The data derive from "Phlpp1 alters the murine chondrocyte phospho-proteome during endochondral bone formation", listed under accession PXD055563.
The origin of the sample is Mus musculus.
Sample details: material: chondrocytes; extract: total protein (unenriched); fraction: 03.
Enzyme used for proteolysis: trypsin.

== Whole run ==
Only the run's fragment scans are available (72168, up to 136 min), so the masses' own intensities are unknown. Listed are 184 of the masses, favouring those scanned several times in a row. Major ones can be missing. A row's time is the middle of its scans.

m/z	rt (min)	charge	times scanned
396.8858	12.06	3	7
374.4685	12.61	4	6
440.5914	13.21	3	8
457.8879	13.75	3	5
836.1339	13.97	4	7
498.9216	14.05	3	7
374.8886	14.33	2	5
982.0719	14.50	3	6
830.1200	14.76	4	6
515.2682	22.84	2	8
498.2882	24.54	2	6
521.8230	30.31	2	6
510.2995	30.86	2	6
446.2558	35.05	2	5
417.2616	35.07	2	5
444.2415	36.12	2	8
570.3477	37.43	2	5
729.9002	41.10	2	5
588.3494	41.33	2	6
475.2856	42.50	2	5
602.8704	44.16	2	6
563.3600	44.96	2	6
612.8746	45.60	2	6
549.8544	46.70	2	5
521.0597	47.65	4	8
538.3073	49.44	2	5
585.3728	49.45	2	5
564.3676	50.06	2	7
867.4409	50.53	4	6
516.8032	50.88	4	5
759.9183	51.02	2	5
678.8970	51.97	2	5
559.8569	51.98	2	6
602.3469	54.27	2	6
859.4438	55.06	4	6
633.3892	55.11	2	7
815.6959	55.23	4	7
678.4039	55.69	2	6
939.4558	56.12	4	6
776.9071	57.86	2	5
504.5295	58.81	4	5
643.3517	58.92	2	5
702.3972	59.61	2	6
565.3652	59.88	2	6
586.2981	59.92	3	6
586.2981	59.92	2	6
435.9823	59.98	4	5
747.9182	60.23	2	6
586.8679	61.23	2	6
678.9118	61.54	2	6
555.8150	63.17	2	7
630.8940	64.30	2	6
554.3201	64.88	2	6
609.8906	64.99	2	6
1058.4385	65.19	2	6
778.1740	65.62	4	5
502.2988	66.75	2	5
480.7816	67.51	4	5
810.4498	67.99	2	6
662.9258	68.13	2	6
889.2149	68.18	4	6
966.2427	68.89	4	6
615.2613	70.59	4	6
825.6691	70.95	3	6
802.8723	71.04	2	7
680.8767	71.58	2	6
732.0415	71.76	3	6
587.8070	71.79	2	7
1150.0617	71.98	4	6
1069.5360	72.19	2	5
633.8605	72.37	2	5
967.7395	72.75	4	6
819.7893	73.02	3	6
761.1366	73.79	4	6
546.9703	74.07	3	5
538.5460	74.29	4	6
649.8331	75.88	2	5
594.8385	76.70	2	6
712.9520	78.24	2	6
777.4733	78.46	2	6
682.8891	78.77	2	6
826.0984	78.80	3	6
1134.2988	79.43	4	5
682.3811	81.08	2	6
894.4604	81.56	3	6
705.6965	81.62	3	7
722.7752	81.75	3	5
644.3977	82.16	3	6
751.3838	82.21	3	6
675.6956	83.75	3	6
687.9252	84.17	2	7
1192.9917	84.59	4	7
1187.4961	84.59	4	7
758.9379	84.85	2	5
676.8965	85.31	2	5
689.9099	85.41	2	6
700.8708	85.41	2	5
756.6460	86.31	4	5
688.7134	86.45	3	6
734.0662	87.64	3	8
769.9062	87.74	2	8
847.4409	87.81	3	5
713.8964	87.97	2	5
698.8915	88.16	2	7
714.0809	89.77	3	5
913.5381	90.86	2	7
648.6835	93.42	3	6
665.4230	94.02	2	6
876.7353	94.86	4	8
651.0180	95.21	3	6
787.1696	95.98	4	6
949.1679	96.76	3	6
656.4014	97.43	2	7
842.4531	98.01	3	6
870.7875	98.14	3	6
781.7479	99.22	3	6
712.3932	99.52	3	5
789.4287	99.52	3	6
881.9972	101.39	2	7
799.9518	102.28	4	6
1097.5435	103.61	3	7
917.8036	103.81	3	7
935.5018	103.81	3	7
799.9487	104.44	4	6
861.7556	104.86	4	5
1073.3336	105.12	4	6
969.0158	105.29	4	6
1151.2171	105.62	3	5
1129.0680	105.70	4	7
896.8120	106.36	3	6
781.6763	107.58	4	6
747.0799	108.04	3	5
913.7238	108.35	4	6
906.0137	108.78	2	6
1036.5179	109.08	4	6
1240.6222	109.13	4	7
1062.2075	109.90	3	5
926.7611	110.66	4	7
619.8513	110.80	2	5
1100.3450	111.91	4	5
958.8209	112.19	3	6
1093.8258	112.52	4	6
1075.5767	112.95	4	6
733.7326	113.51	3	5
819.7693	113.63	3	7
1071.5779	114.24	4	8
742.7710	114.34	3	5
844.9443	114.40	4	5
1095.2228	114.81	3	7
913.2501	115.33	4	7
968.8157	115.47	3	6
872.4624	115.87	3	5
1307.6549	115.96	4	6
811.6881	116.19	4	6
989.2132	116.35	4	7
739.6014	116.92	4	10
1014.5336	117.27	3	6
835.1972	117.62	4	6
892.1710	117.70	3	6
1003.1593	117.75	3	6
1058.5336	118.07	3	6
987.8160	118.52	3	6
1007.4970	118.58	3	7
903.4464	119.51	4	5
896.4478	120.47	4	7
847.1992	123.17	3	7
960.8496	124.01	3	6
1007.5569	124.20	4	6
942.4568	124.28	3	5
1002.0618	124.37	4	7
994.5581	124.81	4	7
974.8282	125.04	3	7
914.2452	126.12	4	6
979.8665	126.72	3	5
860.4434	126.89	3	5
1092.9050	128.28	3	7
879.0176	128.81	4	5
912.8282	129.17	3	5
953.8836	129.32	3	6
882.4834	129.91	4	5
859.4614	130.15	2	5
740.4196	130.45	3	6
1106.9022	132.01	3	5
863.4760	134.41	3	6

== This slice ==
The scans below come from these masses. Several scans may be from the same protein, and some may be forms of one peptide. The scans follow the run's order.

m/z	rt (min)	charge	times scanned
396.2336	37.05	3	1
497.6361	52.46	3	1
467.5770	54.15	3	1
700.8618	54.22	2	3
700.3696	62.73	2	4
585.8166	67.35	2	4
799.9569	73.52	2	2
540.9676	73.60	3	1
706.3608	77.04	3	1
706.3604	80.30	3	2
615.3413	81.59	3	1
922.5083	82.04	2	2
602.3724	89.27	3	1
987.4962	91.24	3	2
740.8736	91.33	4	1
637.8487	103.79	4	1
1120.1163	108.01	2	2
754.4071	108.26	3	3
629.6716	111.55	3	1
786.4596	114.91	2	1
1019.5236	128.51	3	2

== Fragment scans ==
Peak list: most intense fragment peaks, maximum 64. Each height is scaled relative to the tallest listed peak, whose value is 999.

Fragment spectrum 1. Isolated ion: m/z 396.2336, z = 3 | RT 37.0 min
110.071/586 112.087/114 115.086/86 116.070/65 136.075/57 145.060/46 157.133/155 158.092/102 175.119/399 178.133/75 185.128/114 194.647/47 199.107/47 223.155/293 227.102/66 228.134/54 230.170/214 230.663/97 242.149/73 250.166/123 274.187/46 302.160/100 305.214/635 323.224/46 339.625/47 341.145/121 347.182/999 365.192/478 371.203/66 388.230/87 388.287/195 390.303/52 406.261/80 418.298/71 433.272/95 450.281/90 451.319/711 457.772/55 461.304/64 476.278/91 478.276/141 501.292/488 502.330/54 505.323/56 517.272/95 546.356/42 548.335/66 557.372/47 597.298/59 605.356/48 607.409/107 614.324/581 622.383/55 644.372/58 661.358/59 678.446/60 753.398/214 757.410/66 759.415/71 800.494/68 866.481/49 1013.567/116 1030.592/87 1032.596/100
Interpretation: HLNLSGNK[TMTpro] [95%]
Explained peaks: 347.18 b_3-H2O | 451.32 y_1 | 305.21 tag ion | 110.07 Imm-H | 365.19 b_3 | 223.16 a_2 | 478.28 b_4 | 1032.60 y_7-NH3 | 450.28 a_4 | 548.34 y_2-NH3 | 622.38 y_3 | 605.36 y_3-NH3

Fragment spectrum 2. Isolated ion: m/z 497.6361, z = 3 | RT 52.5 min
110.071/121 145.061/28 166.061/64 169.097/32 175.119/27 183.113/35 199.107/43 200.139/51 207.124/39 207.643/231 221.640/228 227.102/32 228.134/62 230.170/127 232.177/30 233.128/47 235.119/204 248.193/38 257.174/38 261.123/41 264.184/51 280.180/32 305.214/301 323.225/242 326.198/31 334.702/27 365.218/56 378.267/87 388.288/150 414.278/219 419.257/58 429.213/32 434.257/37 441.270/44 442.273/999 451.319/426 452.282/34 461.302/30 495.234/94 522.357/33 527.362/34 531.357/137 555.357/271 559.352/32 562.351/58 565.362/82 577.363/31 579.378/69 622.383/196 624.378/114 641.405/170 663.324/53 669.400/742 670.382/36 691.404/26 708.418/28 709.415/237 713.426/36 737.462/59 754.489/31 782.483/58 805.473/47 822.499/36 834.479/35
Against scan 1, this peptide measures about 304.21 Da heavier. Shared peaks include scan 1's y_1 and y_3. Shifted by that mass: scan 1's b_3 to 669.40, b_4 to 782.48.
Interpretation: [TMTpro]-HLNLSGNK[TMTpro] [99%]
Explained peaks: 442.27 b_1 | 669.40 b_3 | 451.32 y_1 | 305.21 tag ion | 555.36 b_2 | 709.42 y_4 | 221.64 b_1++ | 414.28 a_1 | 622.38 y_3 | 641.41 a_3 | 110.07 Imm-H | 565.36 y_2 | 228.13 int. LN | 782.48 b_4 | 200.14 int. LN-CO | 805.47 y_5-NH3 | 822.50 y_5 | 527.36 a_2 | 326.20 b_3-H2O++ | 754.49 a_4 | 145.06 int. SG | 691.40 y_4-H2O

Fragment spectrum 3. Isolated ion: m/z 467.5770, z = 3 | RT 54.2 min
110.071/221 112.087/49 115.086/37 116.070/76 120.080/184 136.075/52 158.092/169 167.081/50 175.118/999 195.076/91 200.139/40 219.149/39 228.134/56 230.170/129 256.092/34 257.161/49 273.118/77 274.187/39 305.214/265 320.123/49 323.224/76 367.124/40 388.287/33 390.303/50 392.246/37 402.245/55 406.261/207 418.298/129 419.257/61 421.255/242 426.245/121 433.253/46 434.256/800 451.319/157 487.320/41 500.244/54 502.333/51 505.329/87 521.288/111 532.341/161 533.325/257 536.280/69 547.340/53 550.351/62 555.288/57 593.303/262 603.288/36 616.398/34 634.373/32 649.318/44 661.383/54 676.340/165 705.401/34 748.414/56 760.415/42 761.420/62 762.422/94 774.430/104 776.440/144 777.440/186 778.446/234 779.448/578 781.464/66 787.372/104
Interpretation: [TMTpro]-EVQM[Oxidation]GDFVR [99%]
Explained peaks: 175.12 y_1 | 434.26 b_1 | 305.21 tag ion | 593.30 y_5 | 533.33 b_2 | 421.26 y_3 | 406.26 a_1 | 120.08 Imm-F | 158.09 y_1-NH3 | 676.34 y_6-CH4SO | 505.33 a_2 | 536.28 y_4 | 228.13 int. VQ | 661.38 b_3 | 320.12 int. GDF | 257.16 y_2-NH3 | 112.09 Imm-R-NH3 | 200.14 int. VQ-CO | 274.19 y_2

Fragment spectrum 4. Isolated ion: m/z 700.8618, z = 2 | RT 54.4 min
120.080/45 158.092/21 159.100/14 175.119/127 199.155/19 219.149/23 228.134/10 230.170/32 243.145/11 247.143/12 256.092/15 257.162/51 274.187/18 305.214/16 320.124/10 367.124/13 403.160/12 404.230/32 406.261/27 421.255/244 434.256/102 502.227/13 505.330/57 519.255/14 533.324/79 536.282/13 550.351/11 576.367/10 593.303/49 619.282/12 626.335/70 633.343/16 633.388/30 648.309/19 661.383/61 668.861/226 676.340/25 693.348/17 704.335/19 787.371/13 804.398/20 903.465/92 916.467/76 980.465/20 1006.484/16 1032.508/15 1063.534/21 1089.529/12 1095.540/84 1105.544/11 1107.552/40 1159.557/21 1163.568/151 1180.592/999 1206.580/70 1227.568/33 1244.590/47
The same neutral mass as scan 3, at another charge and at about the same time. Shared peaks include scan 3's b_1, b_2, b_3, y_1, y_2, y_3, y_4 and y_5.
Interpretation: [TMTpro]-EVQM[Oxidation]GDFVR [99%]
Explained peaks: 421.26 y_3 | 668.86 parent-CH4SO++ | 175.12 y_1 | 434.26 b_1 | 903.47 y_8-CH4SO | 533.32 b_2 | 916.47 b_6-CH4SO | 661.38 b_3 | 505.33 a_2 | 257.16 y_2-NH3 | 593.30 y_5 | 120.08 Imm-F | 404.23 y_3-NH3 | 633.39 a_3 | 406.26 a_1 | 676.34 y_6-CH4SO | 1063.53 b_7-CH4SO | 158.09 y_1-NH3 | 980.47 b_6 | 804.40 y_7-CH4SO | 274.19 y_2 | 305.21 tag ion | 519.26 y_4-NH3 | 536.28 y_4 | 320.12 int. GDF

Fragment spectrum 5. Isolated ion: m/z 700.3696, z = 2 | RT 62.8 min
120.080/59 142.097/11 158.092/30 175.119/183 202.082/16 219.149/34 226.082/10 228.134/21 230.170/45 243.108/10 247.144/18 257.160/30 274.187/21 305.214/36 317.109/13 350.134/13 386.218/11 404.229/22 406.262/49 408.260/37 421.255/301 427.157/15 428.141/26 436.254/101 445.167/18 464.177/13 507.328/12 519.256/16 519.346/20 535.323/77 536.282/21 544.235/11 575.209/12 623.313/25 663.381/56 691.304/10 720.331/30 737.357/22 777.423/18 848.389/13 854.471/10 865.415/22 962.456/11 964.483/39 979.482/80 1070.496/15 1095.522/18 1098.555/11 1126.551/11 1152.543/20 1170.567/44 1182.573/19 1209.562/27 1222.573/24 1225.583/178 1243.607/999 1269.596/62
Interpretation: [TMTpro]-MVQNSDFVR [99%]
Explained peaks: 421.26 y_3 | 175.12 y_1 | 436.25 b_1 | 979.48 b_6 | 535.32 b_2 | 120.08 Imm-F | 663.38 b_3 | 964.48 y_8 | 408.26 a_1 | 305.21 tag ion | 219.15 int. FV-CO | 720.33 y_6-NH3 | 158.09 y_1-NH3 | 257.16 y_2-NH3 | 623.31 y_5 | 737.36 y_6 | 865.42 y_7 | 404.23 y_3-NH3 | 274.19 y_2 | 228.13 int. VQ | 536.28 y_4 | 445.17 int. QNSD | 777.42 b_4 | 247.14 int. FV | 202.08 int. NS | 519.26 y_4-NH3 | 848.39 y_7-NH3 | 464.18 int. NSDF | 350.13 int. SDF | 317.11 int. NSD | 507.33 a_2 | 1126.55 b_7 | 962.46 b_6-NH3 | 1098.56 a_7 | 243.11 int. QN

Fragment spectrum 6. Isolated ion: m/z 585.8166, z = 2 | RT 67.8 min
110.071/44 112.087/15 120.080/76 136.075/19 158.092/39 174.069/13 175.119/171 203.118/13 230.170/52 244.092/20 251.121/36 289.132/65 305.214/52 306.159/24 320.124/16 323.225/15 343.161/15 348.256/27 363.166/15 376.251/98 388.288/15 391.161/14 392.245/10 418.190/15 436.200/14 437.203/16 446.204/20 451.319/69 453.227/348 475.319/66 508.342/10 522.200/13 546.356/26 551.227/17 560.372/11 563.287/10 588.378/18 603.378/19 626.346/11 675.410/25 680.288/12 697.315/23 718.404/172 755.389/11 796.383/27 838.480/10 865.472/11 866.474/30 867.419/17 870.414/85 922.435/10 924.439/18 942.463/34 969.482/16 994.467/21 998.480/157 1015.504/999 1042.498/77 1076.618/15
Interpretation: [TMTpro]-AVAGDFMR [99%]
Explained peaks: 453.23 y_3 | 718.40 b_5 | 175.12 y_1 | 376.25 b_1 | 120.08 Imm-F | 475.32 b_2 | 289.13 y_2-NH3 | 305.21 tag ion | 158.09 y_1-NH3 | 348.26 a_1 | 546.36 b_3 | 306.16 y_2 | 244.09 int. AGD | 603.38 b_4 | 551.23 y_4-NH3 | 320.12 int. GDF | 343.16 int. VAGD | 112.09 Imm-R-NH3 | 436.20 y_3-NH3 | 391.16 int. AGDF | 865.47 b_6

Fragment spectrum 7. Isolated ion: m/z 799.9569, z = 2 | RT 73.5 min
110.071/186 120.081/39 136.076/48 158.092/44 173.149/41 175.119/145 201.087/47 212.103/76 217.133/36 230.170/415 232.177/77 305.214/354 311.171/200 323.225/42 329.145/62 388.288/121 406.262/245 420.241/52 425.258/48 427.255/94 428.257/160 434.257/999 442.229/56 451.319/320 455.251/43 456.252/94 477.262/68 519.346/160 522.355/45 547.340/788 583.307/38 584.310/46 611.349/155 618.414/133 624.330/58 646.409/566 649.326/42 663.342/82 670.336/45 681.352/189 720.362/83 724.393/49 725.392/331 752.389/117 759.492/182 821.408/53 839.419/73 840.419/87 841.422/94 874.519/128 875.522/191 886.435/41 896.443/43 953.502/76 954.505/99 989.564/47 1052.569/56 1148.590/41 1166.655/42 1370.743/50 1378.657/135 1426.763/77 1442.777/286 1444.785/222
Interpretation: [TMTpro]-ELVLDNC[Carbamidomethyl]K[TMTpro] [99%]
Explained peaks: 434.26 b_1 | 547.34 b_2 | 646.41 b_3 | 305.21 tag ion | 725.39 y_3 | 451.32 y_1 | 406.26 a_1 | 759.49 b_4 | 519.35 a_2 | 611.35 y_2 | 618.41 a_3 | 874.52 b_5 | 841.42 y_4 M+1 | 840.42 y_4 | 953.50 y_5 | 1052.57 y_6 | 442.23 int. VLDN | 1148.59 b_7

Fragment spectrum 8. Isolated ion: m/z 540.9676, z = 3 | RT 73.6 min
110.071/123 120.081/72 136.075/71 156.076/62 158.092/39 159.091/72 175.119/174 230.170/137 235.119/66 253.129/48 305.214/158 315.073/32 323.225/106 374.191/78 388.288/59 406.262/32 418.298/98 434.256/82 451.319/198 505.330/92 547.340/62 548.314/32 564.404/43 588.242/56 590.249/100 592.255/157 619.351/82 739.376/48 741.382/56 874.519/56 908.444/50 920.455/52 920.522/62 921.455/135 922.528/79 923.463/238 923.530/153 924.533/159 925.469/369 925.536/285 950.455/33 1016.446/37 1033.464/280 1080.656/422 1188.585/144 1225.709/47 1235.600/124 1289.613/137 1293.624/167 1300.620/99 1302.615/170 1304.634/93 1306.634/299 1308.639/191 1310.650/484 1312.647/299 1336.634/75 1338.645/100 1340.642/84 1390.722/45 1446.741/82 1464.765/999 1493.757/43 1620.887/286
Interpretation: unknown

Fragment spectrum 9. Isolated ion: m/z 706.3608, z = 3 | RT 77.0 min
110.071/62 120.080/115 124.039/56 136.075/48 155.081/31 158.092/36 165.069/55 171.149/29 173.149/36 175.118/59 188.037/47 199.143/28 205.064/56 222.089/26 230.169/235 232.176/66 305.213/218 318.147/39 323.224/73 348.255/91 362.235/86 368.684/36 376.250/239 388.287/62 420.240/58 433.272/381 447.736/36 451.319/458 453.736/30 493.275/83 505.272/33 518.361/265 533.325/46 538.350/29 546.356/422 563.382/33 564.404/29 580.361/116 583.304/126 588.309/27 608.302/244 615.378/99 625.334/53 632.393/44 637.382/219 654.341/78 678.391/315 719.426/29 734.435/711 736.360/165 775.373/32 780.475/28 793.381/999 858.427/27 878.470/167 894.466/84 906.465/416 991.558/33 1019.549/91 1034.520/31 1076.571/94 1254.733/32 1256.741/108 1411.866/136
Interpretation: [TMTpro]-GMDQGLLGM[Oxidation]C[Carbamidomethyl]PGEK[TMTpro] [99%]
Explained peaks: 793.38 b_5 | 734.44 y_4 | 451.32 y_1 | 906.47 b_6 | 608.30 b_3 | 637.38 y_3 | 305.21 tag ion | 878.47 a_6 | 736.36 b_4 | 580.36 y_2 | 1076.57 b_8 | 1019.55 b_7 | 362.24 b_1 | 894.47 y_5 | 493.28 b_2 | 654.34 y_9-NH3++ | 205.06 int. GM[Oxidation] | 318.15 int. LGM[Oxidation] | 447.74 y_5++ | 991.56 a_7 | 775.37 b_5-H2O | 1034.52 y_7-CH4SO | 155.08 int. PG

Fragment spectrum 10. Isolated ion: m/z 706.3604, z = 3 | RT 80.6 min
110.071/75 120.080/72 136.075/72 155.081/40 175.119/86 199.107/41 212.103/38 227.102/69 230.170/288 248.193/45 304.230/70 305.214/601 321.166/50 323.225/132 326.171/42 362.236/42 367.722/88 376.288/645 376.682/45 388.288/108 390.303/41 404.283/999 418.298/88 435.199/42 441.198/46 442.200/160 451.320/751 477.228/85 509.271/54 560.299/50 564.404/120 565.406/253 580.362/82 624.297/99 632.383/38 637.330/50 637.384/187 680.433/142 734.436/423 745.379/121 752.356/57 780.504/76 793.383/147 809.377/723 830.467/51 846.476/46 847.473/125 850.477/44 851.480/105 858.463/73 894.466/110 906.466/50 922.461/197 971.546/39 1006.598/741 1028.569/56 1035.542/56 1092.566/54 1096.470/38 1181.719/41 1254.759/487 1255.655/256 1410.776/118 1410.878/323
Same precursor as scan 9, but 4 min later. A modification may sit on another residue here, which would move the fragments between the two sites. Recurring here: scan 9's b_1, y_1, y_2, y_3, y_4 and y_5.
Interpretation: [TMTpro]-GM[Oxidation]DQGLLGMC[Carbamidomethyl]PGEK[TMTpro] [99%]
Explained peaks: 451.32 y_1 | 809.38 b_5 | 305.21 tag ion | 734.44 y_4 | 922.46 b_6 | 637.38 y_3 | 745.38 b_5-CH4SO | 894.47 y_5 | 624.30 b_3 | 367.72 y_4++ | 580.36 y_2 | 858.46 b_6-CH4SO | 752.36 b_4 | 1028.57 b_8-CH4SO | 1035.54 b_7 | 509.27 b_2 | 1092.57 b_8 | 560.30 b_3-CH4SO | 362.24 b_1 | 971.55 b_7-CH4SO

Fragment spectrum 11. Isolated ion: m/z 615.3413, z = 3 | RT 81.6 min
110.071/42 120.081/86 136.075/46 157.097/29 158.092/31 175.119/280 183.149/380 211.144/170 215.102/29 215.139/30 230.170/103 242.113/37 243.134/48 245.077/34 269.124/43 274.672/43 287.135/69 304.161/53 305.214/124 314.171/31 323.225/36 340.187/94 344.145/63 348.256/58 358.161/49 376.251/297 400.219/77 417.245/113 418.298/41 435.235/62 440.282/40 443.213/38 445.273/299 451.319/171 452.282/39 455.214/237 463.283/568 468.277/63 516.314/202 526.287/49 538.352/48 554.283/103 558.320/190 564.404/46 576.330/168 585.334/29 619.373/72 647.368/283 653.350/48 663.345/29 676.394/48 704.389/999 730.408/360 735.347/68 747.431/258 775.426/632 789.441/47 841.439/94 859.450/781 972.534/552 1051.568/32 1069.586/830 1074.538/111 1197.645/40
Interpretation: [TMTpro]-ASP[Oxidation]AGAPLEDVVIER [90%]
Explained peaks: 704.39 b_5 | 1069.59 y_9 | 859.45 y_7 | 775.43 b_6 | 463.28 b_2 | 972.53 y_8 | 183.15 int. PL-CO | 730.41 y_6 | 445.27 b_2-H2O | 376.25 b_1 | 647.37 b_4 | 175.12 y_1 | 747.43 a_6 | 455.21 int. PLED | 516.31 y_4 | 558.32 b_3-H2O | 211.14 int. PL | 576.33 b_3 | 305.21 tag ion | 417.25 y_3 | 554.28 int. PLEDV | 841.44 y_7-H2O | 340.19 int. PLE | 400.22 y_3-NH3 | 619.37 a_4 | 287.14 y_2-NH3 | 344.15 int. EDV | 348.26 a_1 | 304.16 y_2 | 358.16 int. LED | 526.29 y_9-H2O++ | 243.13 int. LE | 676.39 a_5 | 653.35 int. PLEDVV | 1197.65 y_11 | 443.21 int. EDVV | 242.11 int. P[Oxidation]AG | 245.08 int. ED | 1051.57 y_9-H2O | 314.17 int. DVV | 158.09 y_1-NH3 | 215.14 int. LE-CO | 215.10 int. DV

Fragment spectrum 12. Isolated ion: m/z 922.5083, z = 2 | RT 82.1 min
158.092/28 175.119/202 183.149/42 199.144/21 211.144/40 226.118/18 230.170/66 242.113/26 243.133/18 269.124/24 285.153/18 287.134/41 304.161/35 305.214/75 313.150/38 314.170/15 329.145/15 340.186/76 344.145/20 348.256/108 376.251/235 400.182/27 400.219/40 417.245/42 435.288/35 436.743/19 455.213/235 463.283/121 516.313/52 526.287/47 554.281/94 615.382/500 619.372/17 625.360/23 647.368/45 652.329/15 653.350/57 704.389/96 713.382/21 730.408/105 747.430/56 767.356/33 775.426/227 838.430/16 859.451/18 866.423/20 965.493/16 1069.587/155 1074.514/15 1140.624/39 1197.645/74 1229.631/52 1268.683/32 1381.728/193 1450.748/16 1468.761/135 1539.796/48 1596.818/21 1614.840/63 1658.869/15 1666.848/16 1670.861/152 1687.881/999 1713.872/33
The same neutral mass as scan 11, at another charge. Recurring here: scan 11's y_1, y_2, y_3, y_4, y_6, y_7, y_9 and y_11.
Interpretation: [TMTpro]-ASP[Oxidation]AGAPLEDVVIER [90%]
Explained peaks: 615.38 y_5 | 455.21 int. PLED | 376.25 b_1 | 775.43 b_6 | 175.12 y_1 | 1381.73 y_13 | 1069.59 y_9 | 1468.76 y_14 | 463.28 b_2 | 348.26 a_1 | 730.41 y_6 | 704.39 b_5 | 554.28 int. PLEDV | 340.19 int. PLE | 305.21 tag ion | 1197.65 y_11 | 653.35 int. PLEDVV | 747.43 a_6 | 1229.63 b_10 | 516.31 y_4 | 526.29 y_9-H2O++ | 647.37 b_4 | 183.15 int. PL-CO | 417.25 y_3 | 287.13 y_2-NH3 | 400.22 y_3-NH3 | 211.14 int. PL | 1140.62 y_10 | 313.15 int. P[Oxidation]AGA | 304.16 y_2 | 435.29 a_2 | 1268.68 y_12 | 158.09 y_1-NH3 | 242.11 int. P[Oxidation]AG | 713.38 y_6-NH3 | 199.14 int. VV | 344.15 int. EDV | 243.13 int. LE | 859.45 y_7 | 226.12 int. GAP | 619.37 a_4 | 1450.75 y_14-H2O | 314.17 int. DVV | 329.15 int. SP[Oxidation]AG

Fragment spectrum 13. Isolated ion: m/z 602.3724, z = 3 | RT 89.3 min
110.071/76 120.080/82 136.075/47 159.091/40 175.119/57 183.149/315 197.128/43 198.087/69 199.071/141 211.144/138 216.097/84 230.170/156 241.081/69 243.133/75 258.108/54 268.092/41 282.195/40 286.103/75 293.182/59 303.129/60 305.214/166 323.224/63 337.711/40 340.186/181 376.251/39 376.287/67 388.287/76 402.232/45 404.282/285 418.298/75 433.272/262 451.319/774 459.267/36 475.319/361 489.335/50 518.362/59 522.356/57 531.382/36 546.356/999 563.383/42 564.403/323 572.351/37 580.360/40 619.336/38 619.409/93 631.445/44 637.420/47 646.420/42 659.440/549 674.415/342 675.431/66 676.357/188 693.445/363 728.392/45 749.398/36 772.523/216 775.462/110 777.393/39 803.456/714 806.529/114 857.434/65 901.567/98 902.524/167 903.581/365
Interpretation: [TMTpro]-VAAQEVPIEIK[TMTpro] [99%]
Explained peaks: 546.36 b_3 | 451.32 y_1 | 803.46 b_5 | 903.58 y_5 | 693.45 y_3 | 475.32 b_2 | 674.42 b_4 | 564.40 y_2 | 183.15 int. PI-CO | 404.28 b_1 | 340.19 int. PIE | 902.52 b_6 | 305.21 tag ion | 211.14 int. PI | 806.53 y_4 | 775.46 a_5 | 243.13 int. IE | 376.29 a_1 | 675.43 y_3-H2O | 518.36 a_3 | 258.11 int. QE | 197.13 int. VP | 646.42 a_4

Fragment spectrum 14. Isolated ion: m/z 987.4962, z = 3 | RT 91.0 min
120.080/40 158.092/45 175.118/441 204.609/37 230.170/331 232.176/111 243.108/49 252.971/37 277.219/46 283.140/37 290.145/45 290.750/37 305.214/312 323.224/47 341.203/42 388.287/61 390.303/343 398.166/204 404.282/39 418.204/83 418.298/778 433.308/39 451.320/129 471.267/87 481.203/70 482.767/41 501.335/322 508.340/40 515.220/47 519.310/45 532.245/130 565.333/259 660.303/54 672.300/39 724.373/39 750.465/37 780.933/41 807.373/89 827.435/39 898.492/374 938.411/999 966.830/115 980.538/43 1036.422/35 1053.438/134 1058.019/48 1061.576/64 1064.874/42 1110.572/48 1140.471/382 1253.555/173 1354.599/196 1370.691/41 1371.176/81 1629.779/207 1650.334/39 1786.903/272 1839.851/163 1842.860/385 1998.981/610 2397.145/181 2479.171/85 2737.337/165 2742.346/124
Interpretation: [TMTpro]-LM[Oxidation]PGQDPDK[TMTpro]TISDMFQNQDR [99%]
Explained peaks: 938.41 y_7 | 418.30 b_1 | 1998.98 y_14 | 175.12 y_1 | 1140.47 y_9 | 898.49 b_6-CH4SO | 390.30 a_1 | 501.34 b_2-CH4SO | 305.21 tag ion | 1786.90 y_12 | 565.33 b_2 | 398.17 int. PGQD | 1354.60 y_11 | 1253.56 y_10 | 1053.44 y_8 | 532.25 y_4 | 807.37 y_6 | 2479.17 y_19-CH4SO | 418.20 y_3 | 660.30 y_5 | 243.11 int. QN | 1110.57 b_8-CH4SO | 515.22 y_4-NH3 | 158.09 y_1-NH3 | 290.15 y_2 | 120.08 Imm-F | 283.14 int. PGQ | 1036.42 y_8-NH3

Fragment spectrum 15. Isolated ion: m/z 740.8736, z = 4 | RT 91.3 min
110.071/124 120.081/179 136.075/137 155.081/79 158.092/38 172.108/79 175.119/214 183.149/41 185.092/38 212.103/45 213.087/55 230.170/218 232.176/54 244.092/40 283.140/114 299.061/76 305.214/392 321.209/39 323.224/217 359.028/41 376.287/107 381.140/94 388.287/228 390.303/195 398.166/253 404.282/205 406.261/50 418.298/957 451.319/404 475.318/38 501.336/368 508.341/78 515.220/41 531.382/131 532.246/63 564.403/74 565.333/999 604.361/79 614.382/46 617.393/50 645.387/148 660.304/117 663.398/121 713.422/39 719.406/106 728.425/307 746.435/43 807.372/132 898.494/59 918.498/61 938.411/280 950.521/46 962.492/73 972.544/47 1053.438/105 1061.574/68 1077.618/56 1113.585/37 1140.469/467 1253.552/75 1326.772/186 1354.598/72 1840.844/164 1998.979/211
The same neutral mass as scan 14, in a different charge state and at about the same time. Shared peaks include scan 14's y_5, y_6, y_7, y_8, y_9, y_10, y_11 and y_14.
Interpretation: [TMTpro]-LM[Oxidation]PGQDPDK[TMTpro]TISDMFQNQDR [99%]
Explained peaks: 565.33 b_2 | 418.30 b_1 | 1140.47 y_9 | 305.21 tag ion | 501.34 b_2-CH4SO | 938.41 y_7 | 398.17 int. PGQD | 175.12 y_1 | 1998.98 y_14 | 390.30 a_1 | 120.08 Imm-F | 645.39 int. PDK[TMTpro] | 807.37 y_6 | 660.30 y_5 | 283.14 int. PGQ | 719.41 b_4 | 1053.44 y_8 | 155.08 int. PG | 1253.55 y_10 | 962.49 b_6 | 1354.60 y_11 | 532.25 y_4 | 898.49 b_6-CH4SO | 213.09 int. DP | 746.44 int. PDK[TMTpro]T | 515.22 y_4-NH3 | 244.09 int. QD | 185.09 int. DP-CO | 158.09 y_1-NH3

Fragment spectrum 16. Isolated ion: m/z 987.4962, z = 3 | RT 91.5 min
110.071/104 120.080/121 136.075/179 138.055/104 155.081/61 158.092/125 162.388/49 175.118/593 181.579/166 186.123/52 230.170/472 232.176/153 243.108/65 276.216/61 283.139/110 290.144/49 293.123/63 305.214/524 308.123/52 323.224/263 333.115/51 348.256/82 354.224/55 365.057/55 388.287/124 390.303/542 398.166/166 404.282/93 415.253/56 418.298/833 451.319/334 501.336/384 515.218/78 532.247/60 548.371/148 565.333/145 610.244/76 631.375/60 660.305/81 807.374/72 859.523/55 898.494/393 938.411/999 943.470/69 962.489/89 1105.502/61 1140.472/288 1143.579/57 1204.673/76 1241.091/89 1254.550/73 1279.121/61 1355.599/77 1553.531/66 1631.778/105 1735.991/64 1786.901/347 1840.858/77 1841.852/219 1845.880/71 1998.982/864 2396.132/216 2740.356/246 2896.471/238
Same precursor as scan 14. The peaks in common include scan 14's y_2, y_4, y_5, y_6, y_7, y_9, y_12 and y_14.
Interpretation: [TMTpro]-LM[Oxidation]PGQDPDK[TMTpro]TISDMFQNQDR [99%]
Explained peaks: 938.41 y_7 | 1998.98 y_14 | 418.30 b_1 | 175.12 y_1 | 390.30 a_1 | 305.21 tag ion | 898.49 b_6-CH4SO | 501.34 b_2-CH4SO | 1786.90 y_12 | 1140.47 y_9 | 2396.13 y_18 | 398.17 int. PGQD | 565.33 b_2 | 158.09 y_1-NH3 | 120.08 Imm-F | 283.14 int. PGQ | 962.49 b_6 | 660.31 y_5 | 515.22 y_4-NH3 | 610.24 int. PGQDPD | 807.37 y_6 | 243.11 int. QN | 155.08 int. PG | 532.25 y_4 | 859.52 int. PDK[TMTpro]TI | 290.14 y_2

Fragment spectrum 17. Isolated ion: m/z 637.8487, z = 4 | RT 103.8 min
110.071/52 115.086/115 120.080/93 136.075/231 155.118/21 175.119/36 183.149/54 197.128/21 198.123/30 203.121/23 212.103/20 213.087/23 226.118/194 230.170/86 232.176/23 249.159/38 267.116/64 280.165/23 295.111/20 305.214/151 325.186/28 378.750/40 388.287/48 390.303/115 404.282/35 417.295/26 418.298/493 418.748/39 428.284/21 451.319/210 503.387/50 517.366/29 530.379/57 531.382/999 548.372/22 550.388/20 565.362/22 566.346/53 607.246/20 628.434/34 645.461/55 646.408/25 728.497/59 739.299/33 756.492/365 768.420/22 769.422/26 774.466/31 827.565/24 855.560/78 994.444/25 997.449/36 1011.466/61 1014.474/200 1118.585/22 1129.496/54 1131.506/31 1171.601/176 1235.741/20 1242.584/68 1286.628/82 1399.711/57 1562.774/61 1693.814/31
Interpretation: [TMTpro]-LLPQVMYLDGYDRDNK[TMTpro] [99%]
Explained peaks: 531.38 b_2 | 418.30 b_1 | 756.49 b_4 | 136.08 Imm-Y | 451.32 y_1 | 226.12 int. PQ | 1171.60 y_7 | 305.21 tag ion | 390.30 a_1 | 1286.63 y_8 | 855.56 b_5 | 267.12 int. MY-CO | 1562.77 y_10 | 728.50 a_4 | 1399.71 y_9 | 503.39 a_2 | 418.75 y_4++ | 628.43 b_3 | 1693.81 y_11 | 198.12 int. PQ-CO | 325.19 int. PQV | 827.57 a_5 | 565.36 y_2 | 295.11 int. MY

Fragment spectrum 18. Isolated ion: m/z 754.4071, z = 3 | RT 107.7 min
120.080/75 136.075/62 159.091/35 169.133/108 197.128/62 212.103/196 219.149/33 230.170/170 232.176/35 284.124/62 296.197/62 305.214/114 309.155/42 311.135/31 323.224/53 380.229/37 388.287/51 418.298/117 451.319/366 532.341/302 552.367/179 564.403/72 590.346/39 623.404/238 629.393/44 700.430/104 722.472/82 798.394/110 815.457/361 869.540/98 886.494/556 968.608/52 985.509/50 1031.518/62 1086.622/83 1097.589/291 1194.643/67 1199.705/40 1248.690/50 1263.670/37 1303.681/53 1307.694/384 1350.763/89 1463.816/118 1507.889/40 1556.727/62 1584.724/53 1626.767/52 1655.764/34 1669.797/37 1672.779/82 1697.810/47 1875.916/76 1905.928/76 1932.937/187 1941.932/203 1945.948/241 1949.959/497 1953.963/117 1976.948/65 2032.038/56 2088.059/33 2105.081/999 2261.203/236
Interpretation: no reliable match

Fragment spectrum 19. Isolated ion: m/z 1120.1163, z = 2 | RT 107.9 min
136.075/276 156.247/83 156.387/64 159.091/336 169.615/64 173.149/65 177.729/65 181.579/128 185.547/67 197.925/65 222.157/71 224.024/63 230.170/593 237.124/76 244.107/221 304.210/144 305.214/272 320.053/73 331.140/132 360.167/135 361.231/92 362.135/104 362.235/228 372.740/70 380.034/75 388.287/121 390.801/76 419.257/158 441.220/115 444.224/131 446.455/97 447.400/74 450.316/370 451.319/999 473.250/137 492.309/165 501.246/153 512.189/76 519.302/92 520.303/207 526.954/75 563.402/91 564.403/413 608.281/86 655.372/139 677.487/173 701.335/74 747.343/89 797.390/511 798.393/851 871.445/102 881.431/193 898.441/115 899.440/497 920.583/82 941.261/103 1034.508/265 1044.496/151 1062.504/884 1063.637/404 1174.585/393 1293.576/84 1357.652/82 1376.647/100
Interpretation: [TMTpro]-GGTYDTYIGSGWLIK[TMTpro] [99%]
Explained peaks: 451.32 y_1 | 1062.50 b_7 | 798.39 b_5 | 899.44 b_6 | 564.40 y_2 | 159.09 Imm-W | 136.08 Imm-Y | 305.21 tag ion | 1034.51 a_7 | 362.24 b_1 | 244.11 int. GW | 520.30 b_3 | 881.43 b_6-H2O | 677.49 y_3 | 492.31 a_3 | 419.26 b_2 | 1044.50 b_7-H2O | 331.14 int. SGW | 444.22 int. SGWL | 871.45 a_6 | 920.58 y_5

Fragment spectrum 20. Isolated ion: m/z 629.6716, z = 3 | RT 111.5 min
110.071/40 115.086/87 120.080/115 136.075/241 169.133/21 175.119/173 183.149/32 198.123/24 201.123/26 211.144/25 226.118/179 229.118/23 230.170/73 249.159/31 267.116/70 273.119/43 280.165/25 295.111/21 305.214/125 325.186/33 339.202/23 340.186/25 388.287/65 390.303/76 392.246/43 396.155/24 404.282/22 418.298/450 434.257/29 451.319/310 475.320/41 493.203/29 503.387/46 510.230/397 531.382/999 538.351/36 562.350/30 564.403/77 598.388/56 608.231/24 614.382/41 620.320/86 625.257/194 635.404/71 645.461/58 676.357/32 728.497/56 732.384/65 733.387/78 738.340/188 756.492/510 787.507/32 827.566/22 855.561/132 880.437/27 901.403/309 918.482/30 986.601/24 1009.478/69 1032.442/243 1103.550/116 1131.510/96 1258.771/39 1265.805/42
Against scan 17, the neutral mass is about 661.37 Da lighter. Recurring here: that scan's b_1, b_2, b_4 and b_5. Moved by the same mass: scan 17's y_7 to 510.23 (y_4 here), y_8 to 625.26 (y_5 here), y_9 to 738.34 (y_6 here), y_10 to 901.40 (y_7 here), y_11 to 1032.44 (y_8 here).
Interpretation: [TMTpro]-LLPQVMYLDGYDR [99%]
Explained peaks: 531.38 b_2 | 756.49 b_4 | 418.30 b_1 | 510.23 y_4 | 901.40 y_7 | 1032.44 y_8 | 136.08 Imm-Y | 625.26 y_5 | 738.34 y_6 | 226.12 int. PQ | 175.12 y_1 | 855.56 b_5 | 305.21 tag ion | 1131.51 y_9 | 390.30 a_1 | 267.12 int. MY-CO | 728.50 a_4 | 503.39 a_2 | 273.12 y_2-NH3 | 325.19 int. PQV | 183.15 int. LP-CO | 493.20 y_4-NH3 | 201.12 int. LD-CO | 211.14 int. LP | 198.12 int. PQ-CO | 608.23 y_5-NH3 | 986.60 b_6 | 229.12 int. LD | 339.20 int. LPQ | 827.57 a_5 | 295.11 int. MY

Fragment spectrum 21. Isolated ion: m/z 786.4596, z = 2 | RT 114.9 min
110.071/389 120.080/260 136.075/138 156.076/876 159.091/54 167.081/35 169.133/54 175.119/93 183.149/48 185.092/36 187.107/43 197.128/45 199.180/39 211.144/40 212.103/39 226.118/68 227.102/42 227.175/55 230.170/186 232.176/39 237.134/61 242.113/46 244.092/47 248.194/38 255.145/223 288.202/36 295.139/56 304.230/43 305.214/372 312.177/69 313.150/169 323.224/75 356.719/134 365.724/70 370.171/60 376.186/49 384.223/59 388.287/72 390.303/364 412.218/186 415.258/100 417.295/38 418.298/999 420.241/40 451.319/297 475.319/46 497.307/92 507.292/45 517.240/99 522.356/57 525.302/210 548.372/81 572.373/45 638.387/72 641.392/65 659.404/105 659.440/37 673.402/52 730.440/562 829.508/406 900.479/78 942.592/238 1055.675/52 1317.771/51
Interpretation: [TMTpro]-IPGSAVLIFDVH [99%]
Explained peaks: 418.30 b_1 | 156.08 y_1 | 730.44 b_5 | 829.51 b_6 | 110.07 Imm-H | 305.21 tag ion | 390.30 a_1 | 120.08 Imm-F | 942.59 b_7 | 255.15 y_2 | 525.30 int. PGSAVL | 412.22 int. PGSAV | 313.15 int. PGSA | 659.40 b_4 | 517.24 y_4 | 641.39 b_4-H2O | 237.13 y_2-H2O | 370.17 y_3 | 227.18 int. LI | 1055.68 b_8 | 1317.77 b_10 | 376.19 int. IFD | 242.11 int. PGS | 572.37 b_3 | 199.18 int. LI-CO

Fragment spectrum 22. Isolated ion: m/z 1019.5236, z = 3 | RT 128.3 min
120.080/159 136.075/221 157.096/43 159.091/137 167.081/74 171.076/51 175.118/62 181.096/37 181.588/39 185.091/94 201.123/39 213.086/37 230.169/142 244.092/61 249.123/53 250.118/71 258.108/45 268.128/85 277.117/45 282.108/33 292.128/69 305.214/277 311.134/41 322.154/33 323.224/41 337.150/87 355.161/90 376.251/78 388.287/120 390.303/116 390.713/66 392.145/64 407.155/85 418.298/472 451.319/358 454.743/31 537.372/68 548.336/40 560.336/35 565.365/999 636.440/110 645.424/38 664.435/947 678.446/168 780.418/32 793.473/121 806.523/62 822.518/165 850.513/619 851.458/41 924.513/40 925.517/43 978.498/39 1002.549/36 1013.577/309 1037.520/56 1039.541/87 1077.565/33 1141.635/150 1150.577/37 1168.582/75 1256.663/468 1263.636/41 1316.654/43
Interpretation: [TMTpro]-LFVWYQDPSTSLFEDMDLNK[TMTpro] [99%]
Explained peaks: 565.37 b_2 | 664.44 b_3 | 850.51 b_4 | 418.30 b_1 | 1256.66 b_7 | 451.32 y_1 | 1013.58 b_5 | 305.21 tag ion | 136.08 Imm-Y | 678.45 y_3 | 822.52 a_4 | 120.08 Imm-F | 1141.64 b_6 | 159.09 Imm-W | 793.47 y_4 | 390.30 a_1 | 636.44 a_3 | 185.09 int. PS | 1039.54 y_6 | 407.16 int. YQD | 1168.58 y_7 | 167.08 int. PS-H2O | 292.13 int. YQ | 537.37 a_2 | 392.15 int. FED | 244.09 int. QD | 249.12 int. FE-CO | 277.12 int. FE | 925.52 y_5 M+1 | 157.10 int. PS-CO | 548.34 y_2-NH3 | 924.51 y_5 | 201.12 int. SL | 213.09 int. DP | 1150.58 y_7-H2O

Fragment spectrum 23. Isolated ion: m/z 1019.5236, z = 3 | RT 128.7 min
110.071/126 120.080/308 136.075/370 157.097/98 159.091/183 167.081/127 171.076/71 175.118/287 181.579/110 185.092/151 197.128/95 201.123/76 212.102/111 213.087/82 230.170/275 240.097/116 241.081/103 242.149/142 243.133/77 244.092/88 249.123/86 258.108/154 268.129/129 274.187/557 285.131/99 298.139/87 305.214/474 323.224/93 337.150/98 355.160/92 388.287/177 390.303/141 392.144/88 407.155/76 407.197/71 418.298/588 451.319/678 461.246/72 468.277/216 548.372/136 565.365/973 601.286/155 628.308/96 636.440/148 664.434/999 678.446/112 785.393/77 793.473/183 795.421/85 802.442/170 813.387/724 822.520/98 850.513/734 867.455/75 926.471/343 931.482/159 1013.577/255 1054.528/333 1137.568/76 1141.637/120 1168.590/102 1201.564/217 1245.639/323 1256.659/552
Same precursor as scan 22 and at about the same time. Recurring here: that scan's b_4, b_5, b_6, b_7, y_1, y_3, y_4 and y_7.
Interpretation: [TMTpro]-LFVWYQDPSTSLFEDMDLNK[TMTpro] [99%]
Explained peaks: 664.43 b_3 | 565.37 b_2 | 850.51 b_4 | 451.32 y_1 | 418.30 b_1 | 1256.66 b_7 | 305.21 tag ion | 136.08 Imm-Y | 120.08 Imm-F | 1013.58 b_5 | 793.47 y_4 | 159.09 Imm-W | 185.09 int. PS | 636.44 a_3 | 390.30 a_1 | 167.08 int. PS-H2O | 1141.64 b_6 | 678.45 y_3 | 1168.59 y_7 | 157.10 int. PS-CO | 822.52 a_4 | 244.09 int. QD | 392.14 int. FED | 213.09 int. DP | 201.12 int. SL | 407.16 int. YQD

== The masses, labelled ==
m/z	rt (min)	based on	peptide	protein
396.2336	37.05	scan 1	HLNLSGNK[TMTpro]	Anp32a (or a close relative)
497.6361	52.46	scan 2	[TMTpro]-HLNLSGNK[TMTpro]	Anp32a (or a close relative)
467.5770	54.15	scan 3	[TMTpro]-EVQM[Oxidation]GDFVR	Fkbp10
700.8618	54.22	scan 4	[TMTpro]-EVQM[Oxidation]GDFVR	Fkbp10
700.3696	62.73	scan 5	[TMTpro]-MVQNSDFVR	Fkbp10
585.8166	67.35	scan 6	[TMTpro]-AVAGDFMR	Fkbp10
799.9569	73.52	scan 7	[TMTpro]-ELVLDNC[Carbamidomethyl]K[TMTpro]	Anp32a (or a close relative)
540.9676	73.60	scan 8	no label	-
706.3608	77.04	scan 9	[TMTpro]-GMDQGLLGM[Oxidation]C[Carbamidomethyl]PGEK[TMTpro]	Fkbp10
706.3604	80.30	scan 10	[TMTpro]-GM[Oxidation]DQGLLGMC[Carbamidomethyl]PGEK[TMTpro]	Fkbp10
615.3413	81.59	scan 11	[TMTpro]-ASP[Oxidation]AGAPLEDVVIER	Fkbp10
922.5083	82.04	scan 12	[TMTpro]-ASP[Oxidation]AGAPLEDVVIER	Fkbp10
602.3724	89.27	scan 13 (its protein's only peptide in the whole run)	[TMTpro]-VAAQEVPIEIK[TMTpro]	Acot8 (rests on one peptide)
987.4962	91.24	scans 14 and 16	[TMTpro]-LM[Oxidation]PGQDPDK[TMTpro]TISDMFQNQDR	Fkbp10
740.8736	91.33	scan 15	[TMTpro]-LM[Oxidation]PGQDPDK[TMTpro]TISDMFQNQDR	Fkbp10
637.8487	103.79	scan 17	[TMTpro]-LLPQVMYLDGYDRDNK[TMTpro]	Anp32a
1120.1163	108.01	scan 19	[TMTpro]-GGTYDTYIGSGWLIK[TMTpro]	Fkbp10
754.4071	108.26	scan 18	no label	-
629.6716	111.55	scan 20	[TMTpro]-LLPQVMYLDGYDR	Anp32a
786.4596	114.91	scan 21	[TMTpro]-IPGSAVLIFDVH	Fkbp10
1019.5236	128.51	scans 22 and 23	[TMTpro]-LFVWYQDPSTSLFEDMDLNK[TMTpro]	Fkbp10

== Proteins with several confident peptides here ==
- Scans 1, 2, 7, 17 and 20: 4 peptides of Acidic leucine-rich nuclear phosphoprotein 32 family member A (Anp32a, O35381). These scans cover residues 21-28, 92-99 and 138-153 of its 247 residues. 2 of the peptides could also come from a close relative.
- Scans 3, 4, 5, 6, 9, 10, 11, 12, 14, 15, 16, 19, 21, 22 and 23: 9 peptides of Peptidyl-prolyl cis-trans isomerase FKBP10 (Fkbp10, Q61576). These scans cover residues 33-47, 57-65, 169-177, 197-225, 282-289, 357-368, 493-512 and 536-555 of its 581 residues.